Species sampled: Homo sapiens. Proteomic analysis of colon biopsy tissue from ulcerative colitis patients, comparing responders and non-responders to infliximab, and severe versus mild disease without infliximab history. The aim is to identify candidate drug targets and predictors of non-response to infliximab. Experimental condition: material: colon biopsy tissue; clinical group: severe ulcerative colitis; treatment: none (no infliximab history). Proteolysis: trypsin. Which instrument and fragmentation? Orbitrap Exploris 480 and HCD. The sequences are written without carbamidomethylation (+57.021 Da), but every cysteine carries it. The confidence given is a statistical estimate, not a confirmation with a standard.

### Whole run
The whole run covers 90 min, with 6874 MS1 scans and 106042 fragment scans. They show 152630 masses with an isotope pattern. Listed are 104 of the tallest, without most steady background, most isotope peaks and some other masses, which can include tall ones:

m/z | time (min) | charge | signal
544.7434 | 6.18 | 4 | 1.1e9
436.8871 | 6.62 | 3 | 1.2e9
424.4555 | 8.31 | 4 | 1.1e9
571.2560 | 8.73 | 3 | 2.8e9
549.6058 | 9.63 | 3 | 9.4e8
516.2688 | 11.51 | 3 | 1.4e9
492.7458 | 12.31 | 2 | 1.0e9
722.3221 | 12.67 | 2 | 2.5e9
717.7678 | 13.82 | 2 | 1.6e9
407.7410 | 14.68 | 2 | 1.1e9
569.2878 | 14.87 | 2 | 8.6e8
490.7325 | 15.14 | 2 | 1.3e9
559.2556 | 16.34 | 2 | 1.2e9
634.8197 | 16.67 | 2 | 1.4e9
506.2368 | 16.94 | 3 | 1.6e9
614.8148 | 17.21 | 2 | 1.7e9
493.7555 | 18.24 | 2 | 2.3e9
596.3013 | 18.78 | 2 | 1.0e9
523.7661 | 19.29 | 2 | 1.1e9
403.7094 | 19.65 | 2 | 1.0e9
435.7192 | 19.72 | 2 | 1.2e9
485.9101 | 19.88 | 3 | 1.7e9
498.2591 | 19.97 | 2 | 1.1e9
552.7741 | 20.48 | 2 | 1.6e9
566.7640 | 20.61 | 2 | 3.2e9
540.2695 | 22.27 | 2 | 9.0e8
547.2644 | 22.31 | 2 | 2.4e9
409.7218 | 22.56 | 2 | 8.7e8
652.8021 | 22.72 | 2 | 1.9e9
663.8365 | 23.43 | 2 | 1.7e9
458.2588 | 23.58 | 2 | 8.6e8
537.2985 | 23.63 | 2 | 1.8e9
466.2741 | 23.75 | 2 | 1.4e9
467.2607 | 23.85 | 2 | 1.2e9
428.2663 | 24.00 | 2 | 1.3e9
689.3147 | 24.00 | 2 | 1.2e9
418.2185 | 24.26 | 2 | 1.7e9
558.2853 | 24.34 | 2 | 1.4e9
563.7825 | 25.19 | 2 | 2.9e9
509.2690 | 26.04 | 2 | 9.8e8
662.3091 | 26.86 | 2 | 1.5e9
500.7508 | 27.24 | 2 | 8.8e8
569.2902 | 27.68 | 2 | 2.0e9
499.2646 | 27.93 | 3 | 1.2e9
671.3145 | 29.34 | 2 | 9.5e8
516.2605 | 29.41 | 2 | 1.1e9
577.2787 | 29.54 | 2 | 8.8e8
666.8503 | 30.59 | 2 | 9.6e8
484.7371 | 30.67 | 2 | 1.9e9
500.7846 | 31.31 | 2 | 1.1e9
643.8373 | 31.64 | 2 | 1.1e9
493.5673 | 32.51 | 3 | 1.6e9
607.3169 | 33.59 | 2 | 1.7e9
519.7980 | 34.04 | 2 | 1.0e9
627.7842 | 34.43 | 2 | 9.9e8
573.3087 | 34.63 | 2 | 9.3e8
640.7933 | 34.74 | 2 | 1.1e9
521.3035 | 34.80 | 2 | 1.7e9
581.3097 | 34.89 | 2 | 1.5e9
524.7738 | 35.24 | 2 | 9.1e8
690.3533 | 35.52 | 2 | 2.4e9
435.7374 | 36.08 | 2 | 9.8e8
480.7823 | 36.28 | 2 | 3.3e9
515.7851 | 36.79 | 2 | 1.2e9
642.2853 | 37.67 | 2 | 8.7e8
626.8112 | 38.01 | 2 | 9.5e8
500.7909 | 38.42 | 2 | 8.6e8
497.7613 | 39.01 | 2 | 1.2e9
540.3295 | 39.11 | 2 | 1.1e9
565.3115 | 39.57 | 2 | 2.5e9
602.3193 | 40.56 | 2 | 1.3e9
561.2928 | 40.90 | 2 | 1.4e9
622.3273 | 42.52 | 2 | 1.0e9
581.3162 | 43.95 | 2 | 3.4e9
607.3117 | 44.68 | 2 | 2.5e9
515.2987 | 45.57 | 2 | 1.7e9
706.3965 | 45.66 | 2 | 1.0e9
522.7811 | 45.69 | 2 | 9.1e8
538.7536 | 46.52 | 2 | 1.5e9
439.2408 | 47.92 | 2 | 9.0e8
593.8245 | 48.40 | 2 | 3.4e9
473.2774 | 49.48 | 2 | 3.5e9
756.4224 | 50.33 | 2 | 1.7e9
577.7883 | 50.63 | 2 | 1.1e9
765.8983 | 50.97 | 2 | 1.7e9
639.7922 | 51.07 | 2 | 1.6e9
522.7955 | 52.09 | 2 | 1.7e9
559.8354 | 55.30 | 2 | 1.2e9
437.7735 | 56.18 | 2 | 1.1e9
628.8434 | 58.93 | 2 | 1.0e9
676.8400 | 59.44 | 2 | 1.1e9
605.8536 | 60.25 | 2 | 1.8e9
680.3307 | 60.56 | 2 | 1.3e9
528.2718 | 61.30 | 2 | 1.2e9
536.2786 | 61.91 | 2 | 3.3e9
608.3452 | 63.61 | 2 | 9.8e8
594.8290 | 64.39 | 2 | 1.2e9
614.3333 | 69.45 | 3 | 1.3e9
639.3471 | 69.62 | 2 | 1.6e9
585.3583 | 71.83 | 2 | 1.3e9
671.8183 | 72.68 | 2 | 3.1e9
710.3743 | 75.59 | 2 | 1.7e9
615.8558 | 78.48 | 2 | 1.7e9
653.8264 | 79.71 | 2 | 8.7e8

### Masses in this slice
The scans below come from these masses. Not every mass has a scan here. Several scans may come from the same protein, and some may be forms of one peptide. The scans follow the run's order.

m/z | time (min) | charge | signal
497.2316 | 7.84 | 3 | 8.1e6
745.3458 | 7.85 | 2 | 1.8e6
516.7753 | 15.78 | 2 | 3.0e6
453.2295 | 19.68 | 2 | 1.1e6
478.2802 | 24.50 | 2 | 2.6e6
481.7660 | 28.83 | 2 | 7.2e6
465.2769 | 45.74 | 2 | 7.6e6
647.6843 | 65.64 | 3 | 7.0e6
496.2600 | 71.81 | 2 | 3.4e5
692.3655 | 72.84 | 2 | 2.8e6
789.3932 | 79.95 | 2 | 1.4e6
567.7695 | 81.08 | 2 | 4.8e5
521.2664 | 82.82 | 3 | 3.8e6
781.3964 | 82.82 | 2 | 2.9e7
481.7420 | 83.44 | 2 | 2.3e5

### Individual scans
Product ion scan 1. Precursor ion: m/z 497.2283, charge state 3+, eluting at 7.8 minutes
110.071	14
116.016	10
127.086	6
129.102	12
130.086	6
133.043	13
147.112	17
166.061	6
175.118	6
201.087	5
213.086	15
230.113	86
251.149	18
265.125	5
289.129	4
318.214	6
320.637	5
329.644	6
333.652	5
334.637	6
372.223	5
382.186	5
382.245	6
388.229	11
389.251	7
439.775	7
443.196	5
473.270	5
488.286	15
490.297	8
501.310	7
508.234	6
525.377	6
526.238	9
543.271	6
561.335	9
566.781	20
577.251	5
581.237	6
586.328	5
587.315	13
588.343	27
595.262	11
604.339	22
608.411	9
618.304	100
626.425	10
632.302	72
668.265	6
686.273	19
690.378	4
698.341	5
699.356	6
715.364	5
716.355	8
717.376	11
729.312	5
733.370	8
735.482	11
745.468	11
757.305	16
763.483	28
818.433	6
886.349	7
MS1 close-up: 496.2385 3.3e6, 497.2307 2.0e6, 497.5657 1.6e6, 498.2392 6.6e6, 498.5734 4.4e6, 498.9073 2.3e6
Plausible peptides:
1) IHMGSCAENTAK[Carbamyl]K	strong
From: Acetyl-CoA acetyltransferase, mitochondrial (ACAT1, P24752)
What each peak is:
- 604.34: y5+
- 686.27: b6+
- 251.15: b2+
- 147.11: y1+
- 757.31: b7+
- 110.07: immonium H
- 587.32: y5-NH3+
- 133.04: immonium C(cam)
- 129.10: y1-H2O+
- 526.24: b5+
- 490.30: y4+
- 716.36: y6-NH3+
- 733.37: y6+
- 389.25: y3+
- 886.35: b8+
- 130.09: y1-NH3+
- 508.23: b5-H2O+
- 668.27: b6-H2O+
- 318.21: y2+
- 334.64: b6-H2O++
- 382.19: b3+
- 372.22: y3-NH3+
- 715.36: y6-H2O+
- 586.33: y5-H2O+
- 473.27: y4-NH3+
- 729.31: a7+

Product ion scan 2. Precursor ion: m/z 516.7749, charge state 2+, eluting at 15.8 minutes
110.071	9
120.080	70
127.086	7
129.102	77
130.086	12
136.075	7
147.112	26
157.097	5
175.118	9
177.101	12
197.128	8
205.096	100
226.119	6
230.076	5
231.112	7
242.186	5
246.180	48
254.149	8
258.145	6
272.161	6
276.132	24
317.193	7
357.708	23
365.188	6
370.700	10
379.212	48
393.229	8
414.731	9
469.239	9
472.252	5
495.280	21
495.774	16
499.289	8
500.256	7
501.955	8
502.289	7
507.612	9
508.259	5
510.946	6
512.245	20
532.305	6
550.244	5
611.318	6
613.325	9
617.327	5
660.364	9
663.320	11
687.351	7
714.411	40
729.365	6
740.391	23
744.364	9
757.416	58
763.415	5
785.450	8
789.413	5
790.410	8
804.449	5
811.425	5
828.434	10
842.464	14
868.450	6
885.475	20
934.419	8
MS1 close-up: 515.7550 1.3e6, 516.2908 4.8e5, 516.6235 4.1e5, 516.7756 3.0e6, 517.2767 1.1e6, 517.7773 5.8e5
Plausible peptides:
1) FGAPQK[Carbamyl]DVK	strong
From: Trifunctional enzyme subunit alpha, mitochondrial (HADHA, P40939)
What each peak is:
- 205.10: b2+
- 129.10: y1-H2O+
- 120.08: immonium F
- 757.42: y6+
- 379.21: y6++
- 246.18: y2+
- 147.11: y1+
- 276.13: b3+
- 740.39: y6-NH3+
- 512.25: internal-PQK[Carbamyl]D
- 885.48: y8+
- 177.10: a2+
- 130.09: y1-NH3+
- 370.70: y6-NH3++
- 414.73: y7++
- 660.36: y5+
- 258.15: y4-NH3++
- 868.45: y8-NH3+
- 226.12: internal-PQ
- 532.31: y4+
- 508.26: p-NH3++
- 811.43: y7-NH3+

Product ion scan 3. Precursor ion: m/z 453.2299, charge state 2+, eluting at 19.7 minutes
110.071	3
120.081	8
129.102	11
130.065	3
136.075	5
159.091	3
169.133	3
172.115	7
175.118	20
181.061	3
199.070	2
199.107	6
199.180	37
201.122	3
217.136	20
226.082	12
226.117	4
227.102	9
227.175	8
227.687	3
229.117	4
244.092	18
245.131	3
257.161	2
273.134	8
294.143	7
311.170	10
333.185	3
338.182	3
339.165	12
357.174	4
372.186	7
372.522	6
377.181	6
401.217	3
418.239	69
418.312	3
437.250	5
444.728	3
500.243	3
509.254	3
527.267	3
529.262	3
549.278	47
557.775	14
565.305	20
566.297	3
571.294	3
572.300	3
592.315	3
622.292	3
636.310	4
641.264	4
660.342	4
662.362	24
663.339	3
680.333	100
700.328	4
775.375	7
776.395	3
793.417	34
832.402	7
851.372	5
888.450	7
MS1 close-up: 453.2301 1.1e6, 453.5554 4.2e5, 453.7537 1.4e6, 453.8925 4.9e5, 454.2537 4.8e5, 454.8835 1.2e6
Plausible peptides:
1) ENLMGSVR	strong
From: Golgi SNAP receptor complex member 1 (GOSR1, O95249)
What each peak is:
- 418.24: y4+
- 549.28: y5+
- 662.36: y6+
- 175.12: y1+
- 244.09: b2+
- 339.17: b3-H2O+
- 226.08: b2-H2O+
- 357.17: b3+
- 257.16: y2-NH3+

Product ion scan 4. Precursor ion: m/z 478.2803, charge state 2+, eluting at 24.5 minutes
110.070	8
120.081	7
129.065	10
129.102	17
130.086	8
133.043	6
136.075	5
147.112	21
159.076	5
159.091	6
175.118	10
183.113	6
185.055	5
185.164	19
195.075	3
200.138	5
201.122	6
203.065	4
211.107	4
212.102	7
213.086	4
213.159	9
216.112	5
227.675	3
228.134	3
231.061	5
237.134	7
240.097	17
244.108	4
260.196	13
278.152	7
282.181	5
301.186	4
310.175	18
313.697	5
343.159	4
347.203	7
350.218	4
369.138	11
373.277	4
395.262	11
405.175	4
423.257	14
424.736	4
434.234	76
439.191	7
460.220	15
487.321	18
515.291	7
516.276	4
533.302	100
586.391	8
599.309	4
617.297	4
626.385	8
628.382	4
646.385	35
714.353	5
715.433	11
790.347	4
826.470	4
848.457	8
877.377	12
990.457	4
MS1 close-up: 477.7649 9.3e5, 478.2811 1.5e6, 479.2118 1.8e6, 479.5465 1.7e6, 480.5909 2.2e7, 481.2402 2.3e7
Plausible peptides:
1) [Glu->pyro-Glu]-EVVIVSATR	moderate
From: Acetyl-CoA acetyltransferase, mitochondrial (ACAT1, P24752), if the peptide is right
What each peak is:
- 533.30: y5+
- 434.23: y4+
- 646.39: y6+
- 185.16: internal-VI-CO
- 310.18: b3+
- 423.26: b4+
- 395.26: a4+
- 175.12: y1+
- 213.16: internal-VI
- 515.29: y5-H2O+
- 347.20: y3+
- 183.11: a2+
- 282.18: a3+
- 159.08: internal-SA
- 211.11: b2+
- 516.28: y5-NH3+

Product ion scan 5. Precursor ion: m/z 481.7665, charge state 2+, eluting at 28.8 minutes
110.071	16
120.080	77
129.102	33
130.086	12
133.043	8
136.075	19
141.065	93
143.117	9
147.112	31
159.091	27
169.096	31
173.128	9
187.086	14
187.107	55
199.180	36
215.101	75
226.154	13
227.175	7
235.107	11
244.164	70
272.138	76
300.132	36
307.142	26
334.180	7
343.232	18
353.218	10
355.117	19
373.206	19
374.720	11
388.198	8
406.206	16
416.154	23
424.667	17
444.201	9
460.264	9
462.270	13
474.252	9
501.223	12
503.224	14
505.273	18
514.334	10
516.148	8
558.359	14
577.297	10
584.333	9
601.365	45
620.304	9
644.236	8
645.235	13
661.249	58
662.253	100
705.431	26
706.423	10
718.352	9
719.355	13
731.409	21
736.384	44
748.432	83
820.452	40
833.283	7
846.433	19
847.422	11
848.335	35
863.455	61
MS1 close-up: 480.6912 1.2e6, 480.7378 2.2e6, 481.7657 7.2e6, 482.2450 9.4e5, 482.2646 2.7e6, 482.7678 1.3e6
Plausible peptides:
1) VDFSK[Carbamyl]VPK	strong
From: Acetyl-CoA acetyltransferase, mitochondrial (ACAT1, P24752)
What each peak is:
- 748.43: y6+
- 120.08: immonium F
- 215.10: b2+
- 244.16: y2+
- 863.46: y7+
- 187.11: a2+
- 601.37: y5+
- 129.10: y1-H2O+
- 147.11: y1+
- 731.41: y6-NH3+
- 846.43: y7-NH3+
- 505.27: internal-FSK[Carbamyl]V
- 343.23: y3+
- 406.21: internal-FSK[Carbamyl]
- 226.15: y2-H2O+
- 130.09: y1-NH3+
- 374.72: y6++
- 514.33: y4+
- 620.30: b5+
- 584.33: y5-NH3+
- 388.20: internal-FSK[Carbamyl]-H2O

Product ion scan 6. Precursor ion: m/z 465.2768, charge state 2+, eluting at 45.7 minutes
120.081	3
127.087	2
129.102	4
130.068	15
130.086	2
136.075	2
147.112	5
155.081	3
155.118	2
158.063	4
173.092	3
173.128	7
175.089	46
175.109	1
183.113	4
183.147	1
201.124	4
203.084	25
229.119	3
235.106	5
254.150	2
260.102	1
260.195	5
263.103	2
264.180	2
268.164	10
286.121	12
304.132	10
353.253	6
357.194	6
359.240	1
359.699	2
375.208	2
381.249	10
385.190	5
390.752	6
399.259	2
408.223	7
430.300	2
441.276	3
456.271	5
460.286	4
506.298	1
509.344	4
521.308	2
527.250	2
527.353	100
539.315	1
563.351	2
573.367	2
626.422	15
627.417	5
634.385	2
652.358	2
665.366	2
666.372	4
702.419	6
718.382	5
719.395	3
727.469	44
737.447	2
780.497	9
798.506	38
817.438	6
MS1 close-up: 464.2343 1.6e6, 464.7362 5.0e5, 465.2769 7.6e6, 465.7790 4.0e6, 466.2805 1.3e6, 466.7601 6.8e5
Plausible peptides:
1) MATVPGLLK	very strong
From: Myeloid-associated differentiation marker (MYADM, Q96S97)
What each peak is:
- 527.35: y5+
- 175.09: a2+
- 727.47: y7+
- 798.51: y8+
- 203.08: b2+
- 626.42: y6+
- 286.12: b3-H2O+
- 268.16: internal-PGL
- 304.13: b3+
- 381.25: internal-PGLL
- 780.50: y8-H2O+
- 173.13: internal-TV-CO
- 390.75: y8-H2O++
- 147.11: y1+
- 260.20: y2+
- 385.19: b4-H2O+
- 456.27: p-H2O++
- 201.12: internal-TV
- 183.11: internal-TV-H2O
- 129.10: y1-H2O+
- 173.09: internal-AT
- 155.08: internal-PG
- 127.09: internal-PG-CO
- 264.18: y5++
- 130.09: y1-NH3+
- 430.30: y4+
- 254.15: internal-VPG

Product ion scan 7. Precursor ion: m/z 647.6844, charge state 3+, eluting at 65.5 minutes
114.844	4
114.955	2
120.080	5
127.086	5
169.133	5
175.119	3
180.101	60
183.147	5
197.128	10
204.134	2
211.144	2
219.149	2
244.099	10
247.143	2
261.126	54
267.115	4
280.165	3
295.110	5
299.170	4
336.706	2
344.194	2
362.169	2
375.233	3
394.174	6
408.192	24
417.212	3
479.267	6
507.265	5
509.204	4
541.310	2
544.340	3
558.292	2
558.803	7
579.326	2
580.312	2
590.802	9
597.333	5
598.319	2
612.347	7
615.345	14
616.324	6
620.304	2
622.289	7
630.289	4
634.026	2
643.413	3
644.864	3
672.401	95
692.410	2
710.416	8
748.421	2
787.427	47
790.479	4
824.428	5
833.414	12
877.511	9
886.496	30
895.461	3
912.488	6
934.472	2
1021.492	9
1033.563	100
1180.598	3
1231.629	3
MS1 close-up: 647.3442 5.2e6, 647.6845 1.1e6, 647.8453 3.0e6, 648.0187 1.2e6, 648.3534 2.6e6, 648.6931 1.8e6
Plausible peptides:
1) QAVLGAGLPISTPCTTINK	strong
From: Acetyl-CoA acetyltransferase, mitochondrial (ACAT1, P24752)
What each peak is:
- 833.41: y7+
- 1021.49: y9+
- 710.42: b8+
- 616.32: y11++
- 597.33: b7+
- 299.17: b3+
- 1231.63: y11+
- 417.21: y7++
- 580.31: b7-NH3+
- 934.47: y8+
- 692.41: b8-H2O+
- 579.33: b7-H2O+
Another precursor seems to contribute: IM[Oxidation]FVDPSLTVR (2+, m/z 647.34): y1+ 175.12, b2+ 261.13, y3+ 375.23, b3+ 408.19, b4+ 507.27, b5+ 622.29, y6+ 672.40, y7+ 787.43, y8+ 886.50, y9+ 1033.56, y10+ 1180.60

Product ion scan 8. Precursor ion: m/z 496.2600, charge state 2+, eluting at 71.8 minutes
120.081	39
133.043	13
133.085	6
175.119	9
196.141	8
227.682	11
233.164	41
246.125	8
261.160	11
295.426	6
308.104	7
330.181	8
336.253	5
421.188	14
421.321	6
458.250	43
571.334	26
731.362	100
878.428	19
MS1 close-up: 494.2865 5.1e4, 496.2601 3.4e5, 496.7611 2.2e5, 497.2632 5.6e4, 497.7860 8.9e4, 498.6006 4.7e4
Plausible peptides:
1) LFCIPWR	very strong
From: Interferon regulatory factor 5 (IRF5, Q13568)
What each peak is:
- 731.36: y5+
- 458.25: y3+
- 233.16: a2+
- 120.08: immonium F
- 571.33: y4+
- 878.43: y6+
- 421.19: b3+
- 133.04: immonium C(cam)
- 261.16: b2+
- 175.12: y1+
- 308.10: internal-FC

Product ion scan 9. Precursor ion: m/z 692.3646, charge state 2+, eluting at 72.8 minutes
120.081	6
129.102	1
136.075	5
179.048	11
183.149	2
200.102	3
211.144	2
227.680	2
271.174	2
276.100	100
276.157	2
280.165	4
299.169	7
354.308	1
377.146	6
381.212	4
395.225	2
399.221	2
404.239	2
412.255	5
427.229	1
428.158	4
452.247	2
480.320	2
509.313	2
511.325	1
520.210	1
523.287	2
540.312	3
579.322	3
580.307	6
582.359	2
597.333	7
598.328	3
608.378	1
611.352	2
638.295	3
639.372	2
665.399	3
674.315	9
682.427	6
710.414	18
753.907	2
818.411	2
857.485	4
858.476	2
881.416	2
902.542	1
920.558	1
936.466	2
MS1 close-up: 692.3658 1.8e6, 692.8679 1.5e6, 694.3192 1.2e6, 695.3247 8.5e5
Relative to scan 7, the neutral mass is about 557.32 Da lighter. Recurring here: scan 7's b3+, b7+ and b8+. Moved by the same mass: scan 7's y7+ to 276.10 (y2+ here), y8+ to 377.15 (y3+ here), y11+ to 674.32 (y6+ here).
Plausible peptides:
1) QAVLGAGLPISTPC	very strong
From: Acetyl-CoA acetyltransferase, mitochondrial (ACAT1, P24752)
What each peak is:
- 276.10: y2+
- 710.41: b8+
- 179.05: y1+
- 674.32: y6+
- 299.17: b3+
- 597.33: b7+
- 377.15: y3+
- 580.31: b7-NH3+
- 412.26: b4+
- 540.31: b6+
- 200.10: b2+
- 579.32: b7-H2O+
- 452.25: b5-NH3+
- 211.14: internal-LP
- 399.22: internal-PIST
- 523.29: b6-NH3+
- 183.15: internal-LP-CO
- 395.23: b4-NH3+
- 271.17: a3+
- 902.54: b10-H2O+
- 920.56: b10+

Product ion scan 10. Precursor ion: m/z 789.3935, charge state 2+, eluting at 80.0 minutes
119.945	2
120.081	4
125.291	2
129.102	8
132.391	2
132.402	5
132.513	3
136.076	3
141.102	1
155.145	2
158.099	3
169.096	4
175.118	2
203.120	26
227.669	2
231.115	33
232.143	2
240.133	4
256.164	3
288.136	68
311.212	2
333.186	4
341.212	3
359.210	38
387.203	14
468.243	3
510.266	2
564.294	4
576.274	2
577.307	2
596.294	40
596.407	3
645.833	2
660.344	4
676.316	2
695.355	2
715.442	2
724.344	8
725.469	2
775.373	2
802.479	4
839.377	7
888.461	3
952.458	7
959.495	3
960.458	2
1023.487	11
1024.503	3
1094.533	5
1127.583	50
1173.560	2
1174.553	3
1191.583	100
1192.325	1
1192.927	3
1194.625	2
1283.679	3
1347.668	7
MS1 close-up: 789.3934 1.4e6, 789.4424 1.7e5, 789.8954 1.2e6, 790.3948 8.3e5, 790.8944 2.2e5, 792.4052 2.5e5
Plausible peptides:
1) MVGVPAALDM[Oxidation]MLTGR	strong
2) MVGVPAALDMM[Oxidation]LTGR	very weak
From: Trifunctional enzyme subunit alpha, mitochondrial (HADHA, P40939)
What each peak is (best match):
- 1191.58: y11+
- 288.14: b3+
- 1127.58: y11-CH4SO+
- 596.29: y11++
- 359.21: a4+
- 231.12: b2+
- 203.12: a2+
- 387.20: b4+
- 1023.49: y9+
- 724.34: y6+
- 952.46: y8+
- 1347.67: y13+
- 839.38: y7+
- 1094.53: y10+
- 240.13: internal-PAA
- 660.34: y6-CH4SO+
- 169.10: internal-PA
- 333.19: y3+
- 564.29: y11-CH4SO++
- 256.16: internal-VGV
- 959.50: y9-CH4SO+
- 1283.68: y13-CH4SO+
- 468.24: internal-PAALD
- 1174.55: y11-NH3+
- 888.46: y8-CH4SO+
- 645.83: y12++
- 232.14: y2+
- 1173.56: y11-H2O+
- 175.12: y1+
- 775.37: y7-CH4SO+
- 577.31: y5+
- 141.10: internal-PA-CO

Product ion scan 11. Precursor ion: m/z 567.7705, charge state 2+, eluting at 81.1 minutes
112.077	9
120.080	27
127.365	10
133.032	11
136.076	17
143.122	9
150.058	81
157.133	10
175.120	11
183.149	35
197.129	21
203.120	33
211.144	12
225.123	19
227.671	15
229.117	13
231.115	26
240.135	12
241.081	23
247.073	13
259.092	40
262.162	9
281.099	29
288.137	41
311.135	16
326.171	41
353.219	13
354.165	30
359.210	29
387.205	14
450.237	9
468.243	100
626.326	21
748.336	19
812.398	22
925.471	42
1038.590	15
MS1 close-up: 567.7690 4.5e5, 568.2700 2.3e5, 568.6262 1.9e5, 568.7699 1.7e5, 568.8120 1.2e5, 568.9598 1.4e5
Against scan 10, the neutral mass is about 443.25 Da lighter. Shared peaks include that scan's b2+, b3+ and b4+. Moved by the same mass: that scan's y6+ to 281.10 (y2+ here), y11+ to 748.34 (y7+ here).
Plausible peptides:
1) MVGVPAALDMM	very strong
From: Trifunctional enzyme subunit alpha, mitochondrial (HADHA, P40939)
What each peak is:
- 468.24: internal-PAALD
- 150.06: y1+
- 288.14: b3+
- 203.12: a2+
- 359.21: a4+
- 281.10: y2+
- 231.12: b2+
- 626.33: b7+
- 748.34: y7+
- 387.21: b4+
- 353.22: internal-VGVP
- 240.14: internal-PAA

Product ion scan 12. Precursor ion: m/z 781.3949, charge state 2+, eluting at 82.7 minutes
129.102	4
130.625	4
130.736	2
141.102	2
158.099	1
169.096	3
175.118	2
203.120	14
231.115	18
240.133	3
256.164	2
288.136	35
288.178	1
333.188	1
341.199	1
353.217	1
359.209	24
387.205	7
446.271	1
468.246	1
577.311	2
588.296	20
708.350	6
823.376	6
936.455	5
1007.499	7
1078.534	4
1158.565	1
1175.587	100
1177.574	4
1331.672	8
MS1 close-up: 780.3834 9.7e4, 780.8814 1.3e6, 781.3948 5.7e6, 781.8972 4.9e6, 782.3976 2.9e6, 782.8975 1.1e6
Compared with scan 10, this peptide measures about 16.00 Da lighter. Shared peaks include that scan's b2+, b3+, b4+, y1+, y3+ and y5+. Moved by the same mass: scan 10's y6+ to 708.35, y7+ to 823.38, y8+ to 936.46, y9+ to 1007.50, y10+ to 1078.53.
Plausible peptides:
1) MVGVPAALDMMLTGR	very strong
From: Trifunctional enzyme subunit alpha, mitochondrial (HADHA, P40939)
What each peak is:
- 1175.59: y11+
- 288.14: b3+
- 359.21: a4+
- 588.30: y11++
- 231.12: b2+
- 203.12: a2+
- 1331.67: y13+
- 387.21: b4+
- 1007.50: y9+
- 708.35: y6+
- 823.38: y7+
- 936.46: y8+
- 1078.53: y10+
- 240.13: internal-PAA
- 169.10: internal-PA
- 256.16: internal-VGV
- 141.10: internal-PA-CO
- 175.12: y1+
- 577.31: y5+
- 1158.57: y11-NH3+
- 353.22: internal-VGVP
- 333.19: y3+
- 446.27: y4+
- 468.25: internal-PAALD

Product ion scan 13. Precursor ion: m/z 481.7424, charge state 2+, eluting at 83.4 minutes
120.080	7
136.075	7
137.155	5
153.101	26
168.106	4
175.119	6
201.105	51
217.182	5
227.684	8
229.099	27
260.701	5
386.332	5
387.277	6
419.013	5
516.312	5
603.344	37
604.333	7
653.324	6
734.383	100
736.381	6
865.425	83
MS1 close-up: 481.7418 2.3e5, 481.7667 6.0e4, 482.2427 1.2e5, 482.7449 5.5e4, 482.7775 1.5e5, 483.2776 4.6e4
Plausible peptides:
1) PMMSEVIR	very strong
From: Trifunctional enzyme subunit alpha, mitochondrial (HADHA, P40939)
What each peak is:
- 734.38: y6+
- 865.43: y7+
- 201.11: a2+
- 603.34: y5+
- 229.10: b2+
- 175.12: y1+
- 516.31: y4+

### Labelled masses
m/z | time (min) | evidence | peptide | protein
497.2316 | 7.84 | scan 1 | IHMGSCAENTAK[Carbamyl]K | ACAT1
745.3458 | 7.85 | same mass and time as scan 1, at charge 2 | IHMGSCAENTAK[Carbamyl]K | ACAT1
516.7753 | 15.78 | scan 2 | FGAPQK[Carbamyl]DVK | HADHA
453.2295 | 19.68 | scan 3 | ENLMGSVR | GOSR1
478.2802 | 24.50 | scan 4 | [Glu->pyro-Glu]-EVVIVSATR (uncertain) | ACAT1, if the peptide is right
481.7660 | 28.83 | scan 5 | VDFSK[Carbamyl]VPK | ACAT1
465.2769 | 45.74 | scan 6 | MATVPGLLK | MYADM
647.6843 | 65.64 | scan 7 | QAVLGAGLPISTPCTTINK | ACAT1
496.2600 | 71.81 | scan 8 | LFCIPWR | IRF5
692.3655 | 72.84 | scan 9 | QAVLGAGLPISTPC | ACAT1
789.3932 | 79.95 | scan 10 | MVGVPAALDM[Oxidation]MLTGR (site uncertain) | HADHA
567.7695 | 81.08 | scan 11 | MVGVPAALDMM | HADHA
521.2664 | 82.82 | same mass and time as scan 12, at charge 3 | MVGVPAALDMMLTGR | HADHA
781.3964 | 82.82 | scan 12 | MVGVPAALDMMLTGR | HADHA
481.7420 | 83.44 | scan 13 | PMMSEVIR | HADHA

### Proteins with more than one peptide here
- Scans 1, 5, 7 and 9: 4 peptides of Acetyl-CoA acetyltransferase, mitochondrial (ACAT1, P24752). These scans cover residues 106-124, 191-203 and 259-266 of its 427 residues. Scan 4 may belong here too.
- Scans 2, 10, 11, 12 and 13: 4 peptides of Trifunctional enzyme subunit alpha, mitochondrial (HADHA, P40939). These scans cover residues 191-205, 354-362 and 553-560 of its 763 residues.